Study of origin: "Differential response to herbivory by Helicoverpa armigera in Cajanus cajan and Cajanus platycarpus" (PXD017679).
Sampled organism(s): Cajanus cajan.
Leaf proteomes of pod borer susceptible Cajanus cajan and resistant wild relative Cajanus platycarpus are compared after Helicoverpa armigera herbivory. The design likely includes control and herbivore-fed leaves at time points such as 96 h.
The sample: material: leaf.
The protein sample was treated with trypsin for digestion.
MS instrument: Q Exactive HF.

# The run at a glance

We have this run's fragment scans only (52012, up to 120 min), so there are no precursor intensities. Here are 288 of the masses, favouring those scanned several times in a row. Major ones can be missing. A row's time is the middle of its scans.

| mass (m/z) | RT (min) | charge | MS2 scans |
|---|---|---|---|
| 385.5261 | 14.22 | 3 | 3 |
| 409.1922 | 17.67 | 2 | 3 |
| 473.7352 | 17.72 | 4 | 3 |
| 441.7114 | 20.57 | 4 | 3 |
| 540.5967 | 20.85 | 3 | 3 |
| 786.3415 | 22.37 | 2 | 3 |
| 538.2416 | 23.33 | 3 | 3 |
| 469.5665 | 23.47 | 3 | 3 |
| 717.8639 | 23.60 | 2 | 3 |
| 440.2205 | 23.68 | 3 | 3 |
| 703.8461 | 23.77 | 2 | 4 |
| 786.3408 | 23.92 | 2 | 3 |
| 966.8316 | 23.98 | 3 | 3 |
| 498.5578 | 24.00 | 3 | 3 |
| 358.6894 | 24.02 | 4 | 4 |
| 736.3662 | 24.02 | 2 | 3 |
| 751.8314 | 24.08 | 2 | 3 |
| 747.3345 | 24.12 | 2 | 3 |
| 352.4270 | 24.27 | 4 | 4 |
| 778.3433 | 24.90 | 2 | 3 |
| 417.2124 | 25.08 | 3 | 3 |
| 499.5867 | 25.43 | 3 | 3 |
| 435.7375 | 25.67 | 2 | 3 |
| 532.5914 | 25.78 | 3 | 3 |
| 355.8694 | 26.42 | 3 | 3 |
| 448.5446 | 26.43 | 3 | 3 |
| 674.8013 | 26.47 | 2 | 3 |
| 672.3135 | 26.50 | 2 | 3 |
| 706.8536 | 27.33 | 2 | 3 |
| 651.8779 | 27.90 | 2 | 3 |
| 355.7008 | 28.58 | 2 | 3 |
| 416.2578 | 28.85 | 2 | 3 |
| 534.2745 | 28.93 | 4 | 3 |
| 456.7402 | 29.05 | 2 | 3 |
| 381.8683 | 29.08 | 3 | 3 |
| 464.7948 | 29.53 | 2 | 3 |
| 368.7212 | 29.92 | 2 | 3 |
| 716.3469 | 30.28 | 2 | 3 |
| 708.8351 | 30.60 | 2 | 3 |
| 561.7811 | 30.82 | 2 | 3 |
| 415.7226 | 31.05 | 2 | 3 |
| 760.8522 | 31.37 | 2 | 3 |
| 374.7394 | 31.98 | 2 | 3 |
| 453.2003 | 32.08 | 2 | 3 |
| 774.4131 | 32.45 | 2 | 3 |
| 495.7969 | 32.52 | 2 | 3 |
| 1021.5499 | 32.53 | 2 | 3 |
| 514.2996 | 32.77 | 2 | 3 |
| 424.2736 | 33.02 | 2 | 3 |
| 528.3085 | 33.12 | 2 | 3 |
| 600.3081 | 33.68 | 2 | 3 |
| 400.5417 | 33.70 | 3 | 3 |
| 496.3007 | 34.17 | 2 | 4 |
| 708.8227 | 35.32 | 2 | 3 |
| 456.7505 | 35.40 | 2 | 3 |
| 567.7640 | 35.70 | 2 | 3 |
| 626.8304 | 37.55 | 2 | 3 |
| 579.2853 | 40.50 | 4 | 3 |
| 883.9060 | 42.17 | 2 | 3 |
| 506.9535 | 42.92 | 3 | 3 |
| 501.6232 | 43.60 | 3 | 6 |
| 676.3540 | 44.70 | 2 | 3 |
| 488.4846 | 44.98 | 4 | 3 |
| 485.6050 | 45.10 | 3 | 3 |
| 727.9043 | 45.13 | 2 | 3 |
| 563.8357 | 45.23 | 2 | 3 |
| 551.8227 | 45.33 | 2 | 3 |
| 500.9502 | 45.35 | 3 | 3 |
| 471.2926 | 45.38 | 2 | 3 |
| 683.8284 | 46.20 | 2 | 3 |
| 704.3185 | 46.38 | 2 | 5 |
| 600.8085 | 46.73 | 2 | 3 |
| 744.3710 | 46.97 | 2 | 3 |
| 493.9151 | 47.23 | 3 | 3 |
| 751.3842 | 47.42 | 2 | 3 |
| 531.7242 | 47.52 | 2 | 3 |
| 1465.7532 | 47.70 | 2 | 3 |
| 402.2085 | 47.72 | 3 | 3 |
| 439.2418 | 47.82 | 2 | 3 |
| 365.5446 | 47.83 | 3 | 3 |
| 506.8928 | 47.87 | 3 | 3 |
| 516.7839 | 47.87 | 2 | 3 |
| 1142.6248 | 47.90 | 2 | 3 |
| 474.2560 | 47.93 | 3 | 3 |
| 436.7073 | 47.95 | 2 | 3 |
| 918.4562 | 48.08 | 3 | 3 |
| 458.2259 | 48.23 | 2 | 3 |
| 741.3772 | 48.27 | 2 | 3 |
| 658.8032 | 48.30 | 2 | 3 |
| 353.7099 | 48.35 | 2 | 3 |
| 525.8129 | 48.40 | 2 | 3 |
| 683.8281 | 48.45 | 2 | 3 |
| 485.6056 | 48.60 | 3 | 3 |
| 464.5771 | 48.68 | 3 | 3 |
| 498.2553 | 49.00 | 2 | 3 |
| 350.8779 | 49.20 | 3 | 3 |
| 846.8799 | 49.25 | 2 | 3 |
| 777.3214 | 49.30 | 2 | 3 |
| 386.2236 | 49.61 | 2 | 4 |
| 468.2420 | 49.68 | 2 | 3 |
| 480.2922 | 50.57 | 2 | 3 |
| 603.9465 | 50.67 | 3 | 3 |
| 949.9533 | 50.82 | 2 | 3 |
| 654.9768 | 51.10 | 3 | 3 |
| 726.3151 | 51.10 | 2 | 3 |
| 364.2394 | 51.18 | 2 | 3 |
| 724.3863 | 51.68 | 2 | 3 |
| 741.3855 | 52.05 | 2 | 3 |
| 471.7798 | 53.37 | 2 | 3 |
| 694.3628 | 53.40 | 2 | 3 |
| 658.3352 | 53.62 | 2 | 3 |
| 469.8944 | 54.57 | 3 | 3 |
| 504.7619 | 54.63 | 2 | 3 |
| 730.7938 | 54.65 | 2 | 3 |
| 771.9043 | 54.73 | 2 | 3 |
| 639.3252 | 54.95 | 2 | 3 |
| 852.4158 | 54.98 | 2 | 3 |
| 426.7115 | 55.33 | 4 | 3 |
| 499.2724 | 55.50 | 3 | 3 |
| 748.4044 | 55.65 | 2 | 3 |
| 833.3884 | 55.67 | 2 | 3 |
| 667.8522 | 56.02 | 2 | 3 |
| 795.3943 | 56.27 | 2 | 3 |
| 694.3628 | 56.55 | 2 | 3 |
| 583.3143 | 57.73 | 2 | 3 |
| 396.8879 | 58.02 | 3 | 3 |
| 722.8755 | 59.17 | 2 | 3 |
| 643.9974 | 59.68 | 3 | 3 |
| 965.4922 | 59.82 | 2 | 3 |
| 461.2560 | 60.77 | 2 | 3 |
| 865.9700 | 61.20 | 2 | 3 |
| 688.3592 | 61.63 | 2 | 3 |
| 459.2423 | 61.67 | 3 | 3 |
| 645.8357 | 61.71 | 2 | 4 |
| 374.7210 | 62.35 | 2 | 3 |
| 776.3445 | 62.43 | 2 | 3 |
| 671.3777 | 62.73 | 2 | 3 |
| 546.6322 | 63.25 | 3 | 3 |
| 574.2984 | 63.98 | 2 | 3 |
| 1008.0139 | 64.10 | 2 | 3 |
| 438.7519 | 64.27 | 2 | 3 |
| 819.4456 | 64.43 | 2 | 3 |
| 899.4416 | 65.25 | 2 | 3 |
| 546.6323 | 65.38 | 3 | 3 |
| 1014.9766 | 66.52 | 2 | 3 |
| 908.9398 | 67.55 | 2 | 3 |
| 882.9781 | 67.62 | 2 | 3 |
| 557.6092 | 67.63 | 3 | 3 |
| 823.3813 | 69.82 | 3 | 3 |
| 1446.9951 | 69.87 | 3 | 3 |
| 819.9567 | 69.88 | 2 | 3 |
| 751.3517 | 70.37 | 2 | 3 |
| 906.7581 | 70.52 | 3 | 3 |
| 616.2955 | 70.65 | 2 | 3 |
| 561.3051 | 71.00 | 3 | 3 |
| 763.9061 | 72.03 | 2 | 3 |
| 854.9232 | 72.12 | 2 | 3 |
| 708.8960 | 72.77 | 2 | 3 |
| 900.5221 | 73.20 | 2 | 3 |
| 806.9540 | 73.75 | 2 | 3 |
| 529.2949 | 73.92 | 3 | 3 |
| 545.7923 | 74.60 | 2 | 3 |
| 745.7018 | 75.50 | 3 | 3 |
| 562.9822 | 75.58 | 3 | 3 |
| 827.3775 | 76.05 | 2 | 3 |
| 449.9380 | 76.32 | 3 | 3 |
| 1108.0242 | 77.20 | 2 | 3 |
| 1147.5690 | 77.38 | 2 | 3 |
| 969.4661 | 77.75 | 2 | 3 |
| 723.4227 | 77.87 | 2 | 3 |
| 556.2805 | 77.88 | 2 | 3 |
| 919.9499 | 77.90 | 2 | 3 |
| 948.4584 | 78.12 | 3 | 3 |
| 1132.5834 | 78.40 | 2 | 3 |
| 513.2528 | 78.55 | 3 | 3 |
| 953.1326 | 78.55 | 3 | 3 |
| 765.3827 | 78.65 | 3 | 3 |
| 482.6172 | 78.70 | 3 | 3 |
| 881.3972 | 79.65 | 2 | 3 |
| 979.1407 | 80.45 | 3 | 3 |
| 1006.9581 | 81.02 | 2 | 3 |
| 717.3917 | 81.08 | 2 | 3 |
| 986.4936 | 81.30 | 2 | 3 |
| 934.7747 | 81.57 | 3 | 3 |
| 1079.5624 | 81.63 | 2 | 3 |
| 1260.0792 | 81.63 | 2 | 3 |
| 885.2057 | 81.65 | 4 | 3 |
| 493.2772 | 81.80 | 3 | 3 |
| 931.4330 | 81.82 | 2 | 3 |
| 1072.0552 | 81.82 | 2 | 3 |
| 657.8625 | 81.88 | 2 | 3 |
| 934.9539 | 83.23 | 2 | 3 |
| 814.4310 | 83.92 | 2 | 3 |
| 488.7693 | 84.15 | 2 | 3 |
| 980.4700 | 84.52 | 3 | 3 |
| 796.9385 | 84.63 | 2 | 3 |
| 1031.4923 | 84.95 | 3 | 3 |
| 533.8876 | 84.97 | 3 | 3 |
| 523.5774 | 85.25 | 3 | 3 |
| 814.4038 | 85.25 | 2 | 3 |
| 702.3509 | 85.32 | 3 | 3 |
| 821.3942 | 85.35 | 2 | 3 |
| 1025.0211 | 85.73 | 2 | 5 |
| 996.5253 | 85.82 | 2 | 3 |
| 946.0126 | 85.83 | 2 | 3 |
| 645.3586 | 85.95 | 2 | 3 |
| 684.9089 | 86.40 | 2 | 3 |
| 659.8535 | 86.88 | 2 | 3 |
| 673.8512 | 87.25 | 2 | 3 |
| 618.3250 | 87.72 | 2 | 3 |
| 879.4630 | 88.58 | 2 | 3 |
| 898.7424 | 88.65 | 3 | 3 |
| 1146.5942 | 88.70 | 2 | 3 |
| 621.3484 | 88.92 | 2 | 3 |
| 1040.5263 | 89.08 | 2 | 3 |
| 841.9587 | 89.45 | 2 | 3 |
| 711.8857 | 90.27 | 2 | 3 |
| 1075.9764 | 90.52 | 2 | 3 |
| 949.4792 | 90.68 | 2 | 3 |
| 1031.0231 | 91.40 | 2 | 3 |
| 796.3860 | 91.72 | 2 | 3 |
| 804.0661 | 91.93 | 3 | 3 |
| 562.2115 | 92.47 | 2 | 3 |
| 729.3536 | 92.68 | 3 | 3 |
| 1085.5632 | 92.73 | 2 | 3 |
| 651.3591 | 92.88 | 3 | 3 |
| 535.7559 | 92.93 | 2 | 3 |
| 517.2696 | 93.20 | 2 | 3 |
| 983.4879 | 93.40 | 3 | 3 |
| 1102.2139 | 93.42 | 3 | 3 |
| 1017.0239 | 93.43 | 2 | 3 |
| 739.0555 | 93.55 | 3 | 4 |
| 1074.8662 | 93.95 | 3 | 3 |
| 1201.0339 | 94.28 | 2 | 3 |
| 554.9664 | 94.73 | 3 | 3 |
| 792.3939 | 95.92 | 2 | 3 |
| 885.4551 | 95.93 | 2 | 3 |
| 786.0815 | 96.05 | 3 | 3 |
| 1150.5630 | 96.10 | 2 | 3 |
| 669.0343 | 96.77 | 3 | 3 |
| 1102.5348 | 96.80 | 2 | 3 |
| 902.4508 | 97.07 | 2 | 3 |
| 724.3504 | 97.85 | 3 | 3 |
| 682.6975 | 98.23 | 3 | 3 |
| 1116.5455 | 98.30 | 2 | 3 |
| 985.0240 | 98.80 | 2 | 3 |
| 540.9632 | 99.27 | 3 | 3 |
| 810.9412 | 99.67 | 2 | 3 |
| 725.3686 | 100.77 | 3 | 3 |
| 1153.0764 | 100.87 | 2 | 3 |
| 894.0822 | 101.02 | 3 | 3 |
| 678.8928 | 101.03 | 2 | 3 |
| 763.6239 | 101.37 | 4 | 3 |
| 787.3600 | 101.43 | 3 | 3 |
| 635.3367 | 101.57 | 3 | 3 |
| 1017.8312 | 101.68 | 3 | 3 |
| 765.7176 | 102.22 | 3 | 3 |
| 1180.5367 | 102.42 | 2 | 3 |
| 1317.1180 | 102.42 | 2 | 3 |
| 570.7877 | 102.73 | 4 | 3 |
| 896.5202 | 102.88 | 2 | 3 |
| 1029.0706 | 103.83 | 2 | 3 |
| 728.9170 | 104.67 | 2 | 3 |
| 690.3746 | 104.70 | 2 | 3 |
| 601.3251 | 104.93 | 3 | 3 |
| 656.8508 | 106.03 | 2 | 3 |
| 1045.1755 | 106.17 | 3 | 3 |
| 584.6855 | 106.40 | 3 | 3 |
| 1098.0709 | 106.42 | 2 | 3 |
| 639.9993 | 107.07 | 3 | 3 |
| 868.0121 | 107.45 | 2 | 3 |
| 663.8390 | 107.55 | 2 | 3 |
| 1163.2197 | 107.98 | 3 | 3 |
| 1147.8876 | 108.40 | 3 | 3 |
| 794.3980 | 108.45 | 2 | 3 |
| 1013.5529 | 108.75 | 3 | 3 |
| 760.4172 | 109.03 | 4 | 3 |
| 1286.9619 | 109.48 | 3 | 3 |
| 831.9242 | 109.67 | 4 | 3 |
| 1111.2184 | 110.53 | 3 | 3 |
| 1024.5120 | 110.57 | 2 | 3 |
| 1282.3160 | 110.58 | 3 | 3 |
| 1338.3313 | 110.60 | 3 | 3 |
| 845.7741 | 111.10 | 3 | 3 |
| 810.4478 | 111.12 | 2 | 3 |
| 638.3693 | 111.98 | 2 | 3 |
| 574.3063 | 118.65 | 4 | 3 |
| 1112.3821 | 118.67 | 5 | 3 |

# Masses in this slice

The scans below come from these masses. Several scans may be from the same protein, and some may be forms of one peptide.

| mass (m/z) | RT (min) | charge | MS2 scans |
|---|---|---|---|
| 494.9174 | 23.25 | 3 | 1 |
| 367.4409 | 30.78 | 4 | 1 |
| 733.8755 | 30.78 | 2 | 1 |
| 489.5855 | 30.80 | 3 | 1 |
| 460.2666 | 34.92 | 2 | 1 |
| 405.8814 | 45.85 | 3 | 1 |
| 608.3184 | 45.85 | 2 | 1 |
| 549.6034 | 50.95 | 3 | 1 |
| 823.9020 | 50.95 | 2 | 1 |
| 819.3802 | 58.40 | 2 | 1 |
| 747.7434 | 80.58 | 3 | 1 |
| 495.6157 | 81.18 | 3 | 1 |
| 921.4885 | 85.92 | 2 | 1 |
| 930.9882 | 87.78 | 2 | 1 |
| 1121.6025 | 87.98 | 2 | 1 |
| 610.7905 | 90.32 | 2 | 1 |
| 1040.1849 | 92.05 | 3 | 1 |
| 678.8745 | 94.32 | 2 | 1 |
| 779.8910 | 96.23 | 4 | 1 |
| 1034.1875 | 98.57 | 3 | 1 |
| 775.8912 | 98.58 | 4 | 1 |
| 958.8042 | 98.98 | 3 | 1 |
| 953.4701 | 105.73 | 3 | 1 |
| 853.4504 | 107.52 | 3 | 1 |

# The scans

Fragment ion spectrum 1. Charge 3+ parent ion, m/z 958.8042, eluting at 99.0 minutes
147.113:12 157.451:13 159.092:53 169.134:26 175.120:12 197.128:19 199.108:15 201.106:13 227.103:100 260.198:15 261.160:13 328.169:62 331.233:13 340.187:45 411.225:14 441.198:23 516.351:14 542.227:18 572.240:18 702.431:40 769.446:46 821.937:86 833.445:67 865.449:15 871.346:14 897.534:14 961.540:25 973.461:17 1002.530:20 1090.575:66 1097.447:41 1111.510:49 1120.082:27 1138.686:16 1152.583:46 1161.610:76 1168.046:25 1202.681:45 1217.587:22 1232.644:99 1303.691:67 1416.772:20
Ranked matches:
1. MPVEDPSDPEWELFLQKPEVTM[Oxidation]LK, 90%
Identified fragments: y7 = 833.445, b3 = 328.169, imm(W) = 159.092, y7-64 = 769.446, y10 = 1202.681, b10 = 1097.447, y8 = 961.540, PVED internal = 441.198, y16^2 = 1002.530, PEWE internal = 542.227, b5 = 572.240, y10-64 = 1138.686, y2 = 260.198, b8 = 871.346, a2 = 201.106, y1 = 147.113

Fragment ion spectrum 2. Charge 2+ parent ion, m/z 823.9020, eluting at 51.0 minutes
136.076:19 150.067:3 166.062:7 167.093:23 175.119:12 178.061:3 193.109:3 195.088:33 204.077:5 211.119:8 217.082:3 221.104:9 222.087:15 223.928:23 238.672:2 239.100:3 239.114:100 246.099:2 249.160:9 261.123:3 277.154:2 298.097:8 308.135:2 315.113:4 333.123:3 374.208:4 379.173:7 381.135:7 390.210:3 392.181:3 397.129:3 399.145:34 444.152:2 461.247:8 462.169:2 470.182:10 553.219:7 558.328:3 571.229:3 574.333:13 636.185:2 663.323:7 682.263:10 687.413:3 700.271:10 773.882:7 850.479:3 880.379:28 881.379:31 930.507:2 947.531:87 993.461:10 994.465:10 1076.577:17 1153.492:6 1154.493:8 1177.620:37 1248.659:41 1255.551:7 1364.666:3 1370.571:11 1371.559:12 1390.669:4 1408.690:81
Ranked matches:
1. THC[Carbamidomethyl]ATEPYILATNR, 99%
Identified fragments: b2 = 239.114, y8 = 947.531, y12 = 1408.690, y11 = 1248.659, y10 = 1177.620, b3 = 399.145, imm(Y) = 136.076, y9 = 1076.577, y5 = 574.333, y1 = 175.119, b4 = 470.182, b6-18 = 682.263, b6 = 700.271, b2-18 = 221.104, y4 = 461.247, HC[Carbamidomethyl] internal = 298.097, a2 = 211.119, b3-18 = 381.135, b5-18 = 553.219, C[Carbamidomethyl]AT-18 internal = 315.113, PYI internal = 374.208, y12-18 = 1390.669, C[Carbamidomethyl]AT internal = 333.123, y7 = 850.479, PY internal = 261.123, b5 = 571.229, PYILA internal = 558.328, y6 = 687.413, y3 = 390.210, y8-17 = 930.507, C[Carbamidomethyl]ATE internal = 462.169
Likely also present: IYDTC[Carbamidomethyl]IGC[Carbamidomethyl]TQC[Carbamidomethyl]VR (2+, m/z 823.36): b2 = 277.154, b3 = 392.181, y5 = 663.323, y7 = 880.379, y8 = 993.461, y9 = 1153.492

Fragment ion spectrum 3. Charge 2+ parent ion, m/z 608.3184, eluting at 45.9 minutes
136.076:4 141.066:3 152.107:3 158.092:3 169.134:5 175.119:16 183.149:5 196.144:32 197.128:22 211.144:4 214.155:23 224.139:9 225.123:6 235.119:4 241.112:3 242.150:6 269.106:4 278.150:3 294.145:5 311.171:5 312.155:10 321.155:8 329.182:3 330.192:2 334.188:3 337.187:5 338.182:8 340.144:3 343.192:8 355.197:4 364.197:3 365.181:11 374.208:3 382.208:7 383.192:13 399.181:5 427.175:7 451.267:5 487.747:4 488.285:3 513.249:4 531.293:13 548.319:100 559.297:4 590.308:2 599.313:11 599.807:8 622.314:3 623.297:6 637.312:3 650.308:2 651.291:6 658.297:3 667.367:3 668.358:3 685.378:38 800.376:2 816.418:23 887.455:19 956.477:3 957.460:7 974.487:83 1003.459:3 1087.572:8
Ranked matches:
1. QLSAMHPIYR, 99%
Identified fragments: y4 = 548.319, y8 = 974.487, y5 = 685.378, a2 = 214.155, y6 = 816.418, y7 = 887.455, y1 = 175.119, y4-17 = 531.293, b7^2 = 383.192, parent-18^2 = 599.313, b3-17 = 312.155, b2-18 = 224.139, parent-17^2 = 599.807, y5^2 = 343.192, y2 = 338.182, y2-17 = 321.155, y9 = 1087.572, y8-17 = 957.460, b4-18 = 382.208, SAMH internal = 427.175, b6-17 = 651.291, b2 = 242.150, b2-17 = 225.123, b3-18 = 311.171, PI-28 internal = 183.149, y3 = 451.267, PI internal = 211.144, y8^2 = 487.747, MH internal = 269.106, imm(Y) = 136.076, b5-18 = 513.249, HP internal = 235.119, MH-28 internal = 241.112, y5-17 = 668.358, PIY internal = 374.208, y1-17 = 158.092, AMH internal = 340.144, y8-18 = 956.477, b3 = 329.182, b6-18 = 650.308

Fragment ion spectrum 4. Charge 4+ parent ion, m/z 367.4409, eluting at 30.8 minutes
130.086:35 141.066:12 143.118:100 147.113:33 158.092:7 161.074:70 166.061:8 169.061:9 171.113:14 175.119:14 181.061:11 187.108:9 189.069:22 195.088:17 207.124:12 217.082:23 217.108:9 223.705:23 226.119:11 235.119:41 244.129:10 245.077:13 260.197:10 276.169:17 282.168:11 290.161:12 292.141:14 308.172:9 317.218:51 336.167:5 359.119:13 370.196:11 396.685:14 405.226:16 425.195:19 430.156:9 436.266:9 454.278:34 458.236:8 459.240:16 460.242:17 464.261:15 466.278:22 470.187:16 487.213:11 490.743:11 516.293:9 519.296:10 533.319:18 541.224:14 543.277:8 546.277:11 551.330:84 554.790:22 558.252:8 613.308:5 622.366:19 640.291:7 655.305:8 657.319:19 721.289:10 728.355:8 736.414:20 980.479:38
Ranked matches:
1. GMAVKDQ[Deamidated]NAPHGLK, 70%
2. GMAVKDQN[Deamidated]APHGLK, 25%
Too few site-determining ions to place the modification firmly.
Identified fragments, taking the likeliest candidate: AV-28 internal = 143.118, y5 = 551.330, a2 = 161.074, y3 = 317.218, PH internal = 235.119, y9 = 980.479, y1-17 = 130.086, y4 = 454.278, y1 = 147.113, DQ[Deamidated]-28 internal = 217.082, b2 = 189.069, y10^2 = 554.790, y7 = 736.414, y6 = 622.366, y5^2 = 276.169, HG internal = 195.088, PHGL internal = 405.226, PHG internal = 292.141, AV internal = 171.113, DQ[Deamidated] internal = 245.077, DQ[Deamidated]N internal = 359.119, PH-28 internal = 207.124, y10-17^2 = 546.277, KDQ[Deamidated]N internal = 487.213, y10^3 = 370.196, y9^2 = 490.743, KD internal = 244.129, y2 = 260.197, HGL internal = 308.172, DQ[Deamidated]NA internal = 430.156, y4-18 = 436.266

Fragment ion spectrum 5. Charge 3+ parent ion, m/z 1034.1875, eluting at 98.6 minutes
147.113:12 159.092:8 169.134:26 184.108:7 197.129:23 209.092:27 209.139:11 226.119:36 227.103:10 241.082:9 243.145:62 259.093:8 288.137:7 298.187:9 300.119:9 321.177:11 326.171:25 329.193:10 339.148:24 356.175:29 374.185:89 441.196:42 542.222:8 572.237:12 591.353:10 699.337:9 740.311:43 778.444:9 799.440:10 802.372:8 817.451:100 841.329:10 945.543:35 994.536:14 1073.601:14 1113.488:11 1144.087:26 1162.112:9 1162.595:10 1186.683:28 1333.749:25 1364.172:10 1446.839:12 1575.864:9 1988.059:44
Ranked matches:
1. NKMPVEDPSDPEWELFLQKPEVTMLK, 99%
Identified fragments: y7 = 817.451, b3 = 374.185, b2 = 243.145, y16 = 1988.059, PVED internal = 441.196, b2-17 = 226.119, y8 = 945.543, b3-18 = 356.175, y10 = 1186.683, PE-18 internal = 209.092, PV-28 internal = 169.134, y19^2 = 1144.087, y11 = 1333.749, PVE internal = 326.171, PV internal = 197.129, y9 = 1073.601, y16^2 = 994.536, y1 = 147.113, y12 = 1446.839, b10 = 1113.488, PE internal = 227.103, y5 = 591.353, y23^2 = 1364.172, y7-18 = 799.440, DPS internal = 300.119, imm(W) = 159.092, PEWELF internal = 802.372, PEWE internal = 542.222

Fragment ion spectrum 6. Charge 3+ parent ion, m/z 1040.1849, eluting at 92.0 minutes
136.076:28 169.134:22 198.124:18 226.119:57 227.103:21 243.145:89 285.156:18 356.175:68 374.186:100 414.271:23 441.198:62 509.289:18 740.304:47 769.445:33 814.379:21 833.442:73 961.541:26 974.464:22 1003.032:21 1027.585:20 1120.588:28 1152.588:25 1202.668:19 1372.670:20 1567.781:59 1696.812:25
Ranked matches:
1. NKMPVEDPSDPEWELFLQKPEVTM[Oxidation]LK at M+2, 50%
2. NKMPVEDPSDPEWELFLQ[Deamidated]KPEVTM[Oxidation]LK at M+1, 5%
3. something unlisted, 45%
The 1 Da shift has two readings: isotope or deamidation.
Identified fragments, taking the likeliest candidate: b3 = 374.186, b2 = 243.145, y7 = 833.442, b3-18 = 356.175, PVED internal = 441.198, b2-17 = 226.119, y7-64 = 769.445, y8 = 961.541, PE internal = 227.103, b7 = 814.379, y10 = 1202.668

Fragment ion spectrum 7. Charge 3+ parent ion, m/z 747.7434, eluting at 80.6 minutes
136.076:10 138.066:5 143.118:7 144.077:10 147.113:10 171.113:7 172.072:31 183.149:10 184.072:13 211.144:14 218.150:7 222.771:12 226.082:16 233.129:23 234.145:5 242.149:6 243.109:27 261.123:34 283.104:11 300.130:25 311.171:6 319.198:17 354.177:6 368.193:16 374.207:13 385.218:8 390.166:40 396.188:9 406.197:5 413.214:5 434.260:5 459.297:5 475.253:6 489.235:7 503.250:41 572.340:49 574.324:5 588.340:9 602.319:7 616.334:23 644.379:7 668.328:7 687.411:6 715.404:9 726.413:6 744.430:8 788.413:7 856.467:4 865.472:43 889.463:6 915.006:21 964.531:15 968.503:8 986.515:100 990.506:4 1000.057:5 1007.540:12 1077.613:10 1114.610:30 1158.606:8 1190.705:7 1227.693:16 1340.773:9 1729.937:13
Ranked matches:
1. NGAGIVPYELLKPTSEPGVTAK, 99%
Identified fragments: y10 = 986.515, y6 = 572.340, y16^2 = 865.472, PYEL internal = 503.250, PYE internal = 390.166, PY internal = 261.123, b2 = 172.072, y11 = 1114.610, b3 = 243.109, b4 = 300.130, PY-28 internal = 233.129, PYELL internal = 616.334, y17^2 = 915.006, y3 = 319.198, b3-17 = 226.082, y12 = 1227.693, y16 = 1729.937, b4-17 = 283.104, a2 = 144.077, y1 = 147.113, imm(Y) = 136.076, b5-17 = 396.188, y13 = 1340.773, y10-18 = 968.503, a5 = 385.218, PYELLK internal = 744.430, y2 = 218.150, VPYE internal = 489.235, GI-28 internal = 143.118, y8 = 788.413, GI internal = 171.113, y14-18^2 = 726.413, y9 = 889.463, AGI internal = 242.149, y19^2 = 1000.057, b5 = 413.214, YEL internal = 406.197, y16-18^2 = 856.467

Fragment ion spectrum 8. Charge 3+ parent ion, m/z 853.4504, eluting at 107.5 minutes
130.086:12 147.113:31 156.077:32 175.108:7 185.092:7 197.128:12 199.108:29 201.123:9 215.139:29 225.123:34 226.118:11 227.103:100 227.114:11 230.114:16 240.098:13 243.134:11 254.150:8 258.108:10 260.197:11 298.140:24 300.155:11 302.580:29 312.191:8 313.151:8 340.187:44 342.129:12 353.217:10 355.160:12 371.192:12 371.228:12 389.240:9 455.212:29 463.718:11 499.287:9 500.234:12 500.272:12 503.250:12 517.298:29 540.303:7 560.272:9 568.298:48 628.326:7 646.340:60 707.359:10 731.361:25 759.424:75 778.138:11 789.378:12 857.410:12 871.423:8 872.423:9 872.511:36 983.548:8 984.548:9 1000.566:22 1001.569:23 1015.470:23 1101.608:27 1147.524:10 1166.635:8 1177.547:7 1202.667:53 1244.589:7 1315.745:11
Ranked matches:
1. LDPEIYGPAESAITTQIIEQEIK, 99%
Identified fragments: PE internal = 227.103, y6 = 759.424, y5 = 646.340, y10 = 1202.667, b5 = 568.298, PEI internal = 340.187, y7 = 872.511, EI-18 internal = 225.123, y1 = 147.113, PE-28 internal = 199.108, y4 = 517.298, IT internal = 215.139, b4 = 455.212, y9 = 1101.608, b6 = 731.361, PAE internal = 298.140, y8 M+1 = 1001.569, y8 = 1000.566, TQ internal = 230.114, EQ-18 internal = 240.098, IEQ internal = 371.192, DPE internal = 342.129, IEQE internal = 500.234, IT-18 internal = 197.128, y4-17 = 500.272, y3-18 = 371.228, y1-17 = 130.086, GPAE internal = 355.160, PEIY internal = 503.250, y11 = 1315.745, y2 = 260.197, GPA internal = 226.118, EI internal = 243.134, EQ internal = 258.108, y8-17 M+1 = 984.548, y3 = 389.240, a2 = 201.123, PEIYG internal = 560.272, y4-18 = 499.287, y8-17 = 983.548, a5 = 540.303, y5-18 = 628.326

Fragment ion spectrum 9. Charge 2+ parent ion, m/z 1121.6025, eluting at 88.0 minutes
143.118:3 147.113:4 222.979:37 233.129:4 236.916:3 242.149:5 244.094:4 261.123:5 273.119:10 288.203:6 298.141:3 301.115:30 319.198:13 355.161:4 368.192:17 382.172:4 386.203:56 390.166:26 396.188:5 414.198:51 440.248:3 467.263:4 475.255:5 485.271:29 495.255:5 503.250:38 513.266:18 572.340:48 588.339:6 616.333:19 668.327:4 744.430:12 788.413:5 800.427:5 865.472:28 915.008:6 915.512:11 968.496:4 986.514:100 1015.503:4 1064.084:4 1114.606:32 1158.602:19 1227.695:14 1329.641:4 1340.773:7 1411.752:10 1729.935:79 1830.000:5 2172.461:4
Relative to scan 7, the neutral mass is about 0.98 Da heavier. The peaks in common include that scan's y8, y10, y11, y12, y13, y16, y16^2 and y17^2. Moved by the same mass: that scan's b3 to 244.094, b4 to 301.115, b5 to 414.198.
Ranked matches:
1. N[Deamidated]GAGIVPYELLKPTSEPGVTAK, 98%
Identified fragments: y10 = 986.514, y16 = 1729.935, a5 = 386.203, b5 = 414.198, y6 = 572.340, PYEL internal = 503.250, y11 = 1114.606, b4 = 301.115, a6 = 485.271, y16^2 = 865.472, PYE internal = 390.166, PYELL internal = 616.333, b6 = 513.266, y12 = 1227.695, y3 = 319.198, PYELLK internal = 744.430, y17^2 M+1 = 915.512, a4 = 273.119, y13 = 1340.773, y17^2 = 915.008, b6-18 = 495.255, AGI internal = 242.149, b5-18 = 396.188, PY internal = 261.123, y8 = 788.413, y1 = 147.113, b10 = 1015.503, y21^2 = 1064.084, PY-28 internal = 233.129, y10-18 = 968.496, b3 = 244.094

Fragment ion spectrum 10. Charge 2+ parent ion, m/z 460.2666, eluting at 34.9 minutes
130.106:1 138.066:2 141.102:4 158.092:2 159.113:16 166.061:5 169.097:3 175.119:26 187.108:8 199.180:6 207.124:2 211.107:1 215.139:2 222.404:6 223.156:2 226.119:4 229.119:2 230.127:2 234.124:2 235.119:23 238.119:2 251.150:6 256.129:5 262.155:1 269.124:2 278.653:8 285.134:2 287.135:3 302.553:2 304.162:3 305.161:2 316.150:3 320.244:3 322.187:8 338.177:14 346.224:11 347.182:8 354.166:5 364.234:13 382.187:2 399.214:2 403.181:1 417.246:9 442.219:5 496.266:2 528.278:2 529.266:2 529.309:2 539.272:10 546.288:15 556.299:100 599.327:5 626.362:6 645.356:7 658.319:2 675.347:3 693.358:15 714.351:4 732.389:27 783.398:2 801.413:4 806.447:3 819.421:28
Ranked matches:
1. LLHPHFR, 98%
Identified fragments: y4 = 556.299, y1 = 175.119, HP internal = 235.119, y5 = 693.358, b3 = 364.234, b3-18 = 346.224, y4-17 = 539.272, y2 = 322.187, y5^2 = 347.182, y4^2 = 278.653, a2 = 199.180, LH internal = 251.150, y3-17 = 442.219, y6 = 806.447, y1-17 = 158.092, y2-17 = 305.161, HF internal = 285.134, HP-28 internal = 207.124, LH-28 internal = 223.156, PHF internal = 382.187

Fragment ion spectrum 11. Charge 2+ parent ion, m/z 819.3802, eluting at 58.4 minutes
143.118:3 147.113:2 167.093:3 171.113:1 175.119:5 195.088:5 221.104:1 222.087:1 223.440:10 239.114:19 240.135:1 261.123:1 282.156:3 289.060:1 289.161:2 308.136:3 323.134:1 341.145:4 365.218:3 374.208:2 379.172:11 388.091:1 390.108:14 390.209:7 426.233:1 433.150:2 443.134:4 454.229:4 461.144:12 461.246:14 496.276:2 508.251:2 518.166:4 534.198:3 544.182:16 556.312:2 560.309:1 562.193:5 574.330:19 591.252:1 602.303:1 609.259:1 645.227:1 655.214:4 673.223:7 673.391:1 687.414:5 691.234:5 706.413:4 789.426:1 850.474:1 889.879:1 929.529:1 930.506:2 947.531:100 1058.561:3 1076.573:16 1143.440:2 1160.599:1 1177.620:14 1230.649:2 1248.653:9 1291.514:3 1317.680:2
Against scan 2, this peptide measures about 9.04 Da lighter. Shared peaks include that scan's y4, y5, y6, y7, y8, y9, y10 and y11. Moved by the same mass: scan 2's b3 to 390.108, b4 to 461.144, b5 to 562.193, b6 to 691.234.
Ranked matches:
1. THC[Trioxidation]ATEPYILATNR, 90%
Identified fragments: y8 = 947.531, y5 = 574.330, b2 = 239.114, y9 = 1076.573, b5-18 = 544.182, y10 = 1177.620, y4 = 461.246, b3 = 390.108, b4 = 461.144, y11 = 1248.653, b6-18 = 673.223, y3 = 390.209, b6 = 691.234, y1 = 175.119, b5 = 562.193, y6 = 687.414, b4-18 = 443.134, y9-18 = 1058.561, a5 = 534.198, y11-18 = 1230.649, y8-17 = 930.506, PYI internal = 374.208, y2 = 289.161, a4 = 433.150, y7 = 850.474, b2-18 = 221.104, PY internal = 261.123, HC[Trioxidation] internal = 289.060, y10-17 = 1160.599

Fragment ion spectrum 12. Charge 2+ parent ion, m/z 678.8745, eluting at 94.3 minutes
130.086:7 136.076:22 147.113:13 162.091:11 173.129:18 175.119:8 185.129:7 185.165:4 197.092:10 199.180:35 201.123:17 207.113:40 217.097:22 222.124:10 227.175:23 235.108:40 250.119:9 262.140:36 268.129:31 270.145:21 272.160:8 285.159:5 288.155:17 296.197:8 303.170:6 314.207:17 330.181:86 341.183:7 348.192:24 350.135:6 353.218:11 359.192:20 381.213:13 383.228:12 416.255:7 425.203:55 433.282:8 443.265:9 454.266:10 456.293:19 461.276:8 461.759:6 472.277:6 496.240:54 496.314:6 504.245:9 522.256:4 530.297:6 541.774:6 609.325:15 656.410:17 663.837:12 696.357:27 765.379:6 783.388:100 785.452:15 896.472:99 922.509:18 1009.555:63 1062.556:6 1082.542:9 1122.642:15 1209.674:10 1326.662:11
Ranked matches:
1. FSILLSSIAYDK, 99%
Identified fragments: y7 = 783.388, y8 = 896.472, b3-18 = 330.181, y9 = 1009.555, y3 = 425.203, y4 = 496.240, b2 = 235.108, a2 = 207.113, y2 = 262.140, IL-28 internal = 199.180, y6 = 696.357, b3 = 348.192, IL internal = 227.175, b2-18 = 217.097, imm(Y) = 136.076, LSS-18 internal = 270.145, SSIA internal = 359.192, SI-28 internal = 173.129, SIL internal = 314.207, SI internal = 201.123, LSS internal = 288.155, y5 = 609.325, y10 = 1122.642, y1 = 147.113, y11 = 1209.674, b4-18 = 443.265, SIL-18 internal = 296.197, b4 = 461.276, a4 = 433.282, SIA internal = 272.160, y1-17 = 130.086, IA internal = 185.129, y7-18 = 765.379, AYD internal = 350.135

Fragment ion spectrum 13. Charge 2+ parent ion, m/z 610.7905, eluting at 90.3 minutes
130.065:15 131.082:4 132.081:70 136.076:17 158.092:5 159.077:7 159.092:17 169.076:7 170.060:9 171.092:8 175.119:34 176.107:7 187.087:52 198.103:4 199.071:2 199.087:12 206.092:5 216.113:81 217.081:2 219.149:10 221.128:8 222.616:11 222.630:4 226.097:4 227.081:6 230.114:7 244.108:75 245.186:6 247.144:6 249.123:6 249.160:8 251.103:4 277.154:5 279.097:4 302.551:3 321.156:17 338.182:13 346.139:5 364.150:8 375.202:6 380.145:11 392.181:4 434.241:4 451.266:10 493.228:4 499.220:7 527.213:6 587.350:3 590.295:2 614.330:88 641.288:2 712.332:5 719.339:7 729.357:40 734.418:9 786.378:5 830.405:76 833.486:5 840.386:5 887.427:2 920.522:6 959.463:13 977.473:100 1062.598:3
Ranked matches:
1. GWFTDYIYR, 99%
Identified fragments: y7 = 977.473, y4 = 614.330, a2 = 216.113, y6 = 830.405, b2 = 244.108, y5 = 729.357, y1 = 175.119, imm(Y) = 136.076, y2-17 = 321.156, imm(W) = 159.092, y2 = 338.182, y7-18 = 959.463, TDY internal = 380.145, y3 = 451.266, FTD internal = 364.150, FT-28 internal = 221.128, YI-28 internal = 249.160, FTDY internal = 527.213, FT internal = 249.123, FTD-18 internal = 346.139, YI internal = 277.154, y1-17 = 158.092, y5-17 = 712.332, TDYI internal = 493.228, DY internal = 279.097, DY-28 internal = 251.103, b2-18 = 226.097, y3-17 = 434.241, DYI internal = 392.181, TD internal = 217.081, TD-18 internal = 199.071

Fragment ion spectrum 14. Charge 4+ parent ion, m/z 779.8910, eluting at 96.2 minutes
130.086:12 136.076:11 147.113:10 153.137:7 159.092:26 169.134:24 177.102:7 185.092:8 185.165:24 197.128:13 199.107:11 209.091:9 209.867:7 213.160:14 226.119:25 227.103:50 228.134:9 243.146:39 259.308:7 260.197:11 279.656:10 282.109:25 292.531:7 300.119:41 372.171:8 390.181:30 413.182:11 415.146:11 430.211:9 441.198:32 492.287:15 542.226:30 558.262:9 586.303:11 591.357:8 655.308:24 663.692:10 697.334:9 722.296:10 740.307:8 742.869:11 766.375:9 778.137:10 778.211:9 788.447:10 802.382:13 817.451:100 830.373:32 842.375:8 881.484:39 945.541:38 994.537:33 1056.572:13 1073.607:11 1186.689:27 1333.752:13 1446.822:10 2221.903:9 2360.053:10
Against scan 5, the neutral mass is about 15.99 Da heavier. Shared peaks include that scan's y5, y7, y8, y9, y10, y11, y12 and y16^2. Shifted by that mass: that scan's b3 to 390.181.
Ranked matches:
1. NKM[Oxidation]PVEDPSDPEWELFLQKPEVTMLK, 99%
Identified fragments: y7 = 817.451, PE internal = 227.103, DPS internal = 300.119, y14^2 = 881.484, b2 = 243.146, y8 = 945.541, y16^2 = 994.537, b7 = 830.373, PVED internal = 441.198, PEWE internal = 542.226, b3 = 390.181, y10 = 1186.689, imm(W) = 159.092, b2-17 = 226.119, DPS-18 internal = 282.109, PV-28 internal = 169.134, PEWEL internal = 655.308, y4 = 492.287, PV internal = 197.128, y11 = 1333.752, a7 = 802.382, y9-17 = 1056.572, y1-17 = 130.086, y9 = 1073.607, PE-28 internal = 199.107, b5 = 586.303, PEW internal = 413.182, y2 = 260.197, DPSD internal = 415.146, y13^2 = 788.447, y1 = 147.113, y12 = 1446.822, PE-18 internal = 209.091, b6-18 = 697.334, PEVTM internal = 558.262, b7-64 = 766.375, PS internal = 185.092, y5 = 591.357, b3-18 = 372.171

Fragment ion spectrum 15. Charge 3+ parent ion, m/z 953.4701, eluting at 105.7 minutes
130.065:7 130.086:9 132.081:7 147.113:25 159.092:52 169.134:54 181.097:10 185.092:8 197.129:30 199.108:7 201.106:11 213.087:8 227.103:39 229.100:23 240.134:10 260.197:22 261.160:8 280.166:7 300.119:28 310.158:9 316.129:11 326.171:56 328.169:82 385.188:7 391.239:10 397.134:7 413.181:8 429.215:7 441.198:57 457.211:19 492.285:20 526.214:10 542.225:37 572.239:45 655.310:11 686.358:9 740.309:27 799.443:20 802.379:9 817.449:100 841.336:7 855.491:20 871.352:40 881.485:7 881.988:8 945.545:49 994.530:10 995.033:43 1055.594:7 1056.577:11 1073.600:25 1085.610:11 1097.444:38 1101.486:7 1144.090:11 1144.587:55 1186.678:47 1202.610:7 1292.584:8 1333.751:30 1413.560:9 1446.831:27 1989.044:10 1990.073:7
Relative to scan 1, the neutral mass is about 16.00 Da lighter. The peaks in common include that scan's b3, b5, b8, b10, y1 and y2. Shifted by that mass, divided by the ion's charge: that scan's y7 to 817.449, y8 to 945.545, y10 to 1186.678, y16^2 to 994.530.
Ranked matches:
1. MPVEDPSDPEWELFLQKPEVTMLK, 98%
Identified fragments: y7 = 817.449, b3 = 328.169, PVED internal = 441.198, PVE internal = 326.171, PV-28 internal = 169.134, imm(W) = 159.092, y8 = 945.545, y10 = 1186.678, b5 = 572.239, b8 = 871.352, PE internal = 227.103, b10 = 1097.444, PEWE internal = 542.225, y11 = 1333.751, PV internal = 197.129, DPS internal = 300.119, y12 = 1446.831, y9 = 1073.600, y1 = 147.113, b2 = 229.100, y2 = 260.197, y4 = 492.285, y7-18 = 799.443, b4 = 457.211, y9-17 = 1056.577, EW internal = 316.129, y19^2 = 1144.090, PEWEL internal = 655.310, a2 = 201.106, y3 = 391.239, y16^2 = 994.530, PSDPE internal = 526.214, y1-17 = 130.086, PEWELF internal = 802.379, b3-18 = 310.158, LF internal = 261.160, y14^2 M+1 = 881.988, PS internal = 185.092, PEW internal = 413.181, DP internal = 213.087, PE-28 internal = 199.108, a4 = 429.215, y9-18 = 1055.594, y14^2 = 881.485

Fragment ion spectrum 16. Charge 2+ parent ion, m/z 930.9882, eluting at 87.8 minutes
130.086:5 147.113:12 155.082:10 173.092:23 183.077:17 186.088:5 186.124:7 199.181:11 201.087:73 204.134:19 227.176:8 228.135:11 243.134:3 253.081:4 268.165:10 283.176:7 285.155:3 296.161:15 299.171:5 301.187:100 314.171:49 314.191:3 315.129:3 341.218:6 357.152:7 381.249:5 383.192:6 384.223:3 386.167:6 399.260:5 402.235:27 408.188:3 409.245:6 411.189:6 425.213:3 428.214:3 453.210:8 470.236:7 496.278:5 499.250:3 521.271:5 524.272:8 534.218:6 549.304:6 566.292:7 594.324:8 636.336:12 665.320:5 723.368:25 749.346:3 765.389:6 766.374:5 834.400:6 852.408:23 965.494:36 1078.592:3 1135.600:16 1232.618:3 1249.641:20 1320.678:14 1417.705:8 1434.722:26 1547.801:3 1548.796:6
Ranked matches: no reliable match

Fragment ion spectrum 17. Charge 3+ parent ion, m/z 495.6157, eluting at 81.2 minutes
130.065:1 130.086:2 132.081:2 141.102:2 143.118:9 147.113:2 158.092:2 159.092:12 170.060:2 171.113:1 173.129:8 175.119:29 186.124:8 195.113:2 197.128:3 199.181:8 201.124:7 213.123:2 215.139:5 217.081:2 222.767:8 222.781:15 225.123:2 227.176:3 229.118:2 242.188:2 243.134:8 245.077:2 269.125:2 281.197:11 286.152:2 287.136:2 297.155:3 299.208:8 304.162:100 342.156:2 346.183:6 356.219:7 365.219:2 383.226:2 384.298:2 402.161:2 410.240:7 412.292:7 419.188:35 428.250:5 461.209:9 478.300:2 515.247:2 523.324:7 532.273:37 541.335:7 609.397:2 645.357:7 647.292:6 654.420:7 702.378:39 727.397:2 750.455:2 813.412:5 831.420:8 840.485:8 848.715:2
Ranked matches:
1. GKLIELEGLIDER, 99%
Identified fragments: y2 = 304.162, y6 = 702.378, y4 = 532.273, y3 = 419.188, y1 = 175.119, b3-18 = 281.197, GL-28 internal = 143.118, y7 = 831.420, IE internal = 243.134, LI-28 internal = 199.181, b8 = 840.485, b3 = 299.208, b2 = 186.124, b5-18 = 523.324, b5 = 541.335, y5 = 645.357, b4 = 412.292, LIE internal = 356.219, b6 = 654.420, ID-28 internal = 201.124, y7-18 = 813.412, IE-28 internal = 215.139, LI internal = 227.176, y1-17 = 158.092, DE internal = 245.077, a4 = 384.298, y4-17 = 515.247, y2-17 = 287.136, b3-18^2 = 141.102, IE-18 internal = 225.123, y2-18 = 286.152, y3-17 = 402.161, ID internal = 229.118, KL internal = 242.188, b7-18^2 = 383.226, DE-28 internal = 217.081, GL internal = 171.113

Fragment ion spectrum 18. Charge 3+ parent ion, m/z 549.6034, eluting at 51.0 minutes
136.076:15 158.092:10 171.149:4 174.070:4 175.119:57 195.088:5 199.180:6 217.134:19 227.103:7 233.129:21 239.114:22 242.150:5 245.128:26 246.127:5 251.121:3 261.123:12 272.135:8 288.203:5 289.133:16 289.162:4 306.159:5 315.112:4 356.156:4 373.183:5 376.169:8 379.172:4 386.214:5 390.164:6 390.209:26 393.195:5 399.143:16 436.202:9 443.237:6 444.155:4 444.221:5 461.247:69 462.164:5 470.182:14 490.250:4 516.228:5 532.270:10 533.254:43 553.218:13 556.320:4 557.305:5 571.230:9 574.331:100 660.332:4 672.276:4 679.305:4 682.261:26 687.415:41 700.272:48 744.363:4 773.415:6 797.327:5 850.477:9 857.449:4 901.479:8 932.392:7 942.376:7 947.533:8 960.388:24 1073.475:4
Same neutral mass as scan 2, at another charge and at about the same time. The peaks in common include that scan's b6, y1, y3, y4, y5, y6, y7 and y8.
Ranked matches:
1. THC[Carbamidomethyl]ATEPYILATNR, 99%
Identified fragments: y5 = 574.331, y4 = 461.247, y1 = 175.119, b6 = 700.272, y6 = 687.415, b6-18 = 682.261, y3 = 390.209, b8 = 960.388, b2 = 239.114, PY-28 internal = 233.129, b3 = 399.143, imm(Y) = 136.076, b4 = 470.182, b5-18 = 553.218, PY internal = 261.123, y1-17 = 158.092, y7 = 850.477, b5 = 571.230, y2-17 = 272.135, y8 = 947.533, b8-18 = 942.376, EP internal = 227.103, a8 = 932.392, b7-18^2 = 390.164, y4-18 = 443.237, b7 = 797.327, y3-17 = 373.183, y5-17 = 557.305, y4-17 = 444.221, C[Carbamidomethyl]ATE internal = 462.164, b9 = 1073.475, y2 = 289.162, y5-18 = 556.320, a6 = 672.276

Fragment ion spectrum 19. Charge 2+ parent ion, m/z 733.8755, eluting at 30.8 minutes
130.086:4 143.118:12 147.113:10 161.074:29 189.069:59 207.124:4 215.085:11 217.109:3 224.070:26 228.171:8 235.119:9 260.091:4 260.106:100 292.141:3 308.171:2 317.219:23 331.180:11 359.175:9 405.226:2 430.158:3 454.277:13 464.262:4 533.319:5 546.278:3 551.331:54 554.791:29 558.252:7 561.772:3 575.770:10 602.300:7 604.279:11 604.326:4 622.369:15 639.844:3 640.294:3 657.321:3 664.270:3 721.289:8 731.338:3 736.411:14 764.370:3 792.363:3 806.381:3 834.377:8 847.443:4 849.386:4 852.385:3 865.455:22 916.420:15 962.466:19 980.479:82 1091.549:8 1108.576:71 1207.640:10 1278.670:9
Ranked matches:
1. GMAVKDQ[Deamidated]NAPHGLK, 99%
Identified fragments: b3 = 260.106, y9 = 980.479, y10 = 1108.576, b2 = 189.069, y5 = 551.331, a2 = 161.074, y10^2 = 554.791, y3 = 317.219, y8 = 865.455, y9-18 = 962.466, y6 = 622.369, b9 = 916.420, y7 = 736.411, y4 = 454.277, a4 = 331.180, b12^2 = 604.279, y1 = 147.113, y11 = 1207.640, b11^2 = 575.770, PH internal = 235.119, y12 = 1278.670, b4 = 359.175, y10-17 = 1091.549, VK internal = 228.171, b6 = 602.300, y1-17 = 130.086, y11^2 = 604.326, PH-28 internal = 207.124, y12^2 = 639.844, b7 = 731.338, PHG internal = 292.141, y10-17^2 = 546.278, DQ[Deamidated]NA internal = 430.158, PHGL internal = 405.226, HGL internal = 308.171

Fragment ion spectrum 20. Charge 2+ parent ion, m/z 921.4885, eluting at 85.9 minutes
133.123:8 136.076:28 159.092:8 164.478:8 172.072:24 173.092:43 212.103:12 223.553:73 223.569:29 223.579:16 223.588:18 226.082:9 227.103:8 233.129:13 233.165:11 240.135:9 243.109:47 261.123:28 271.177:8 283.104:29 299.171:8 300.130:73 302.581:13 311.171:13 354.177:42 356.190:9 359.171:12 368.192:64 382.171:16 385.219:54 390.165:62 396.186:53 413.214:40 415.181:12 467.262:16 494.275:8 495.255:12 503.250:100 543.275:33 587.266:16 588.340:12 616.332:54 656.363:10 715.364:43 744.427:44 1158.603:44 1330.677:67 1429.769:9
Compared with scan 7, the neutral mass is about 399.25 Da lighter. The peaks in common include scan 7's b2, b3, b4 and b5. Shifted by that mass: scan 7's y6 to 173.092 (y2 here), y10 to 587.266 (y6 here), y11 to 715.364 (y7 here), y16 to 1330.677 (y12 here).
Ranked matches:
1. NGAGIVPYELLKPTSEPG, 90%
Identified fragments: PYEL internal = 503.250, b4 = 300.130, y12 = 1330.677, PYE internal = 390.165, a5 = 385.219, PYELL internal = 616.332, b5-17 = 396.186, b3 = 243.109, PYELLK internal = 744.427, y2 = 173.092, y7 = 715.364, b5 = 413.214, b4-17 = 283.104, imm(Y) = 136.076, b2 = 172.072, y6 = 587.266, PTSE internal = 415.181, b6-17 = 495.255, y13 = 1429.769, b3-17 = 226.082, GAGI internal = 299.171, b6-18 = 494.275

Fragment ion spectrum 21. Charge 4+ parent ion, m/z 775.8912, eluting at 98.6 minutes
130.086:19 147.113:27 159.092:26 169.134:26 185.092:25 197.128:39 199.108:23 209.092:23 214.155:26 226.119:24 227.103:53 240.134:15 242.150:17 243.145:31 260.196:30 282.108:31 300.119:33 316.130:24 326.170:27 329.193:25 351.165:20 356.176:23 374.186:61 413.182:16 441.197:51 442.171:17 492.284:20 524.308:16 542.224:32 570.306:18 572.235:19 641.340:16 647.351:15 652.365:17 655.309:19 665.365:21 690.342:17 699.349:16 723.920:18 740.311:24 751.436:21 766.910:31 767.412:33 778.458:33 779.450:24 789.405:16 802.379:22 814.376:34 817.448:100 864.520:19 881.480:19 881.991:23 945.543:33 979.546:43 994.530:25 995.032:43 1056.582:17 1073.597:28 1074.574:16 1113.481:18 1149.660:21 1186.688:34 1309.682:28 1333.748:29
The same neutral mass as scan 5, in a different charge state and at about the same time. Shared peaks include that scan's b10, y1, y7, y8, y9, y10, y11 and y16^2.
Ranked matches:
1. NKMPVEDPSDPEWELFLQKPEVTMLK, 99%
Identified fragments: y7 = 817.448, b3 = 374.186, PVED internal = 441.197, y16^2 M+1 = 995.032, y10 = 1186.688, b7 = 814.376, DPS internal = 300.119, y8 = 945.543, PEWE internal = 542.224, b2 = 243.145, DPS-18 internal = 282.108, y2 = 260.196, y11 = 1333.748, y9 = 1073.597, y1 = 147.113, PVE internal = 326.170, imm(W) = 159.092, y16^2 = 994.530, b2-17 = 226.119, b3-18 = 356.176, PEWELF internal = 802.379, y4 = 492.284, y1-17 = 130.086, PEWEL internal = 655.309, y14^2 = 881.480, b10 = 1113.481, b5 = 570.306, y12^2 = 723.920, y9-17 = 1056.582, PEW internal = 413.182, b6 = 699.349

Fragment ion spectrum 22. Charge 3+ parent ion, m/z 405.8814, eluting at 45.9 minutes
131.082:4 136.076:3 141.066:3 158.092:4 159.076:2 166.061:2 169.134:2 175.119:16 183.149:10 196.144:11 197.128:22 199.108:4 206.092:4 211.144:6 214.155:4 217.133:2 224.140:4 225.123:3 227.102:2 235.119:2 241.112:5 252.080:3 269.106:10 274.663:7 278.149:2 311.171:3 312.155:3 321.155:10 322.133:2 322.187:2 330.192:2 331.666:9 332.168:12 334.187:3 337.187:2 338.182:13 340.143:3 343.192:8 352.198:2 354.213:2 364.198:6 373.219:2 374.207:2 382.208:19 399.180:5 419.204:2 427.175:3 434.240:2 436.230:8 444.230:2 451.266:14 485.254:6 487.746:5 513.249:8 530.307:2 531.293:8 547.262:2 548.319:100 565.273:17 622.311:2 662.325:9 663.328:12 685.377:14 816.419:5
Same neutral mass as scan 3, at another charge and at about the same time. The peaks in common include scan 3's y1, y2, y3, y4, y5, y5^2, y6 and y8^2.
Ranked matches:
1. QLSAMHPIYR, 99%
Identified fragments: y4 = 548.319, b4-18 = 382.208, y1 = 175.119, y3 = 451.266, y5 = 685.377, y2 = 338.182, PI-28 internal = 183.149, MH internal = 269.106, y2-17 = 321.155, b5-18 = 513.249, y5^2 = 343.192, y4-17 = 531.293, y4^2 = 274.663, PI internal = 211.144, y6 = 816.419, MH-28 internal = 241.112, y8^2 = 487.746, SA-28 internal = 131.082, y1-17 = 158.092, b2-18 = 224.140, a2 = 214.155, AMH internal = 340.143, imm(Y) = 136.076, SA-18 internal = 141.066, SAMH internal = 427.175, b3-18 = 311.171, b3-17 = 312.155, b2-17 = 225.123, y7^2 = 444.230, y4-18 = 530.307, HP internal = 235.119, SA internal = 159.076, y3-17 = 434.240, PIY internal = 374.207

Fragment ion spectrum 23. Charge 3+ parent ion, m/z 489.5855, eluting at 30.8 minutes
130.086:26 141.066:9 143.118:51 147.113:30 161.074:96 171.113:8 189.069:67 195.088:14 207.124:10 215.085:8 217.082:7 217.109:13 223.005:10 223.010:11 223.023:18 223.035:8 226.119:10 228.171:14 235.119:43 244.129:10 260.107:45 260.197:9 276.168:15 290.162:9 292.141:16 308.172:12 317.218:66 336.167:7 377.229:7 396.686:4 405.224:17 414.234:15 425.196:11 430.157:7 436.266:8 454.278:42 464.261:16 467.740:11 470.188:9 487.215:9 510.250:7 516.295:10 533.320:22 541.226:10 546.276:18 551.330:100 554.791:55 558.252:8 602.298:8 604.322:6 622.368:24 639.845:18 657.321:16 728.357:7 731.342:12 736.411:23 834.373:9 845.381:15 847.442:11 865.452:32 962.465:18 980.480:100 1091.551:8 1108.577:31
Same neutral mass as scan 19, at another charge and at about the same time. Recurring here: that scan's y6, y7, y8, y9, y10, y10^2, y11^2 and y12^2.
Ranked matches:
1. GMAVKDQ[Deamidated]NAPHGLK, 99%
Identified fragments: y5 = 551.330, y9 = 980.480, a2 = 161.074, b2 = 189.069, y3 = 317.218, y10^2 = 554.791, AV-28 internal = 143.118, b3 = 260.107, PH internal = 235.119, y4 = 454.278, y8 = 865.452, y10 = 1108.577, y1 = 147.113, y1-17 = 130.086, y6 = 622.368, y7 = 736.411, y9-18 = 962.465, y10-17^2 = 546.276, y12^2 = 639.845, PHGL internal = 405.224, PHG internal = 292.141, AVKD internal = 414.234, y5^2 = 276.168, b8 = 845.381, VK internal = 228.171, HG internal = 195.088, b7 = 731.342, HGL internal = 308.172, KD internal = 244.129, PH-28 internal = 207.124, y2 = 260.197, KDQ[Deamidated]N internal = 487.215, AV internal = 171.113, y4-18 = 436.266, b6 = 602.298, y10-17 = 1091.551, DQ[Deamidated]NA internal = 430.157, y11^2 = 604.322

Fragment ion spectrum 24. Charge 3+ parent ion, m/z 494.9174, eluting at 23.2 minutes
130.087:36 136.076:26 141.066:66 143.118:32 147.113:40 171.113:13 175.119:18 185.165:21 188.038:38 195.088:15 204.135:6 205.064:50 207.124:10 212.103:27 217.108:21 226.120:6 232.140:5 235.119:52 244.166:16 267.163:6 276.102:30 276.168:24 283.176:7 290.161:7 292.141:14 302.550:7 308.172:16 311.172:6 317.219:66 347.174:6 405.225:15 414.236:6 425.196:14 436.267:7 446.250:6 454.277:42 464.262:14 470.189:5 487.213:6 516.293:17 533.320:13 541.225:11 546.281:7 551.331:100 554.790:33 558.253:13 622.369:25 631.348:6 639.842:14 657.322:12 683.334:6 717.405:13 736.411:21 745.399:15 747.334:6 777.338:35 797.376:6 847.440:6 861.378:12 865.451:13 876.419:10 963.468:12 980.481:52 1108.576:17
Compared with scan 19, the neutral mass is about 15.99 Da heavier. Shared peaks include scan 19's y5, y6, y7, y8, y9, y10, y10^2 and y12^2. Moved by the same mass: scan 19's b2 to 205.064, b3 to 276.102, b7 to 747.334.
Ranked matches:
1. GM[Oxidation]AVKDQ[Deamidated]NAPHGLK, 98%
Identified fragments: y5 = 551.331, b2-64 = 141.066, y3 = 317.219, PH internal = 235.119, y9 = 980.481, b2 = 205.064, y4 = 454.277, y1 = 147.113, y1-17 = 130.087, y10^2 = 554.790, AV-28 internal = 143.118, b3 = 276.102, b3-64 = 212.103, y6 = 622.369, y5^2 = 276.168, y7 = 736.411, y10 = 1108.576, HGL internal = 308.172, PHGL internal = 405.225, HG internal = 195.088, PHG internal = 292.141, y12^2 = 639.842, y8 = 865.451, AV internal = 171.113, b8 = 861.378, PH-28 internal = 207.124, y10-17^2 = 546.281, y4-18 = 436.267, AVKD internal = 414.236, b7 = 747.334, b7-64 = 683.334, KDQ[Deamidated]N internal = 487.213, b8-64 = 797.376, b4-64 = 311.172

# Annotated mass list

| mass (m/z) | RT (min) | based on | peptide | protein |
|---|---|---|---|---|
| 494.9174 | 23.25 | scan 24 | GM[Oxidation]AVKDQ[Deamidated]NAPHGLK | Lipoxygenase (A0A151TMH0) |
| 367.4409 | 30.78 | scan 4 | GMAVKDQ[Deamidated]NAPHGLK (site uncertain) | Lipoxygenase (A0A151TMH0) |
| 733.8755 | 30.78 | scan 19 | GMAVKDQ[Deamidated]NAPHGLK | Lipoxygenase (A0A151TMH0) |
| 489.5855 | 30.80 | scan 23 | GMAVKDQ[Deamidated]NAPHGLK | Lipoxygenase (A0A151TMH0) |
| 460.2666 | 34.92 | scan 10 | LLHPHFR | Lipoxygenase (A0A151TMH0) |
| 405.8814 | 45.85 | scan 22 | QLSAMHPIYR | Lipoxygenase (A0A151TMH0) |
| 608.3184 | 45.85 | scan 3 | QLSAMHPIYR | Lipoxygenase (A0A151TMH0) |
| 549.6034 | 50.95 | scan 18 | THC[Carbamidomethyl]ATEPYILATNR | Lipoxygenase (A0A151TMH0) |
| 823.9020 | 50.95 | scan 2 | THC[Carbamidomethyl]ATEPYILATNR | Lipoxygenase (A0A151TMH0) |
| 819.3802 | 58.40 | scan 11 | THC[Trioxidation]ATEPYILATNR | Lipoxygenase (A0A151TMH0) |
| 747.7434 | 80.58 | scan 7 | NGAGIVPYELLKPTSEPGVTAK | Lipoxygenase (A0A151TMH0) |
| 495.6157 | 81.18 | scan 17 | GKLIELEGLIDER | Lipoxygenase (A0A151TMH0) |
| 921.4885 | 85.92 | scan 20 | NGAGIVPYELLKPTSEPG | Lipoxygenase (A0A151TMH0) |
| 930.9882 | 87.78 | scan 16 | unknown | - |
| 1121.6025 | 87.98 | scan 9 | N[Deamidated]GAGIVPYELLKPTSEPGVTAK | Lipoxygenase (A0A151TMH0) |
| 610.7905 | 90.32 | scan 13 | GWFTDYIYR | Lipoxygenase (A0A151TMH0) |
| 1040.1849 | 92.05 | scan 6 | NKMPVEDPSDPEWELFLQKPEVTM[Oxidation]LK at M+2 (uncertain) | Lipoxygenase (A0A151TMH0), if the peptide is right |
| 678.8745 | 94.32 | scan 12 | FSILLSSIAYDK | Lipoxygenase (A0A151TMH0) |
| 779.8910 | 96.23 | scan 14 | NKM[Oxidation]PVEDPSDPEWELFLQKPEVTMLK | Lipoxygenase (A0A151TMH0) |
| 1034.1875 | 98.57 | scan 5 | NKMPVEDPSDPEWELFLQKPEVTMLK | Lipoxygenase (A0A151TMH0) |
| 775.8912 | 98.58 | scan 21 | NKMPVEDPSDPEWELFLQKPEVTMLK | Lipoxygenase (A0A151TMH0) |
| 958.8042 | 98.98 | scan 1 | MPVEDPSDPEWELFLQKPEVTM[Oxidation]LK | Lipoxygenase (A0A151TMH0) |
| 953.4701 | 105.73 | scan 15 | MPVEDPSDPEWELFLQKPEVTMLK | Lipoxygenase (A0A151TMH0) |
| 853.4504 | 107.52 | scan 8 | LDPEIYGPAESAITTQIIEQEIK | Lipoxygenase (A0A151TMH0) |

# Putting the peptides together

- Scans 1, 2, 3, 4, 5, 7, 8, 9, 10, 11, 12, 13, 14, 15, 17, 18, 19, 20, 21, 22, 23 and 24: 12 peptides of Lipoxygenase (KK1_021865, A0A151TMH0). These scans cover residues 431-453, 564-594, 623-634, 651-664, 685-693, 775-800, 851-863 and 873-894 of its 902 residues. Scan 6 may belong here too.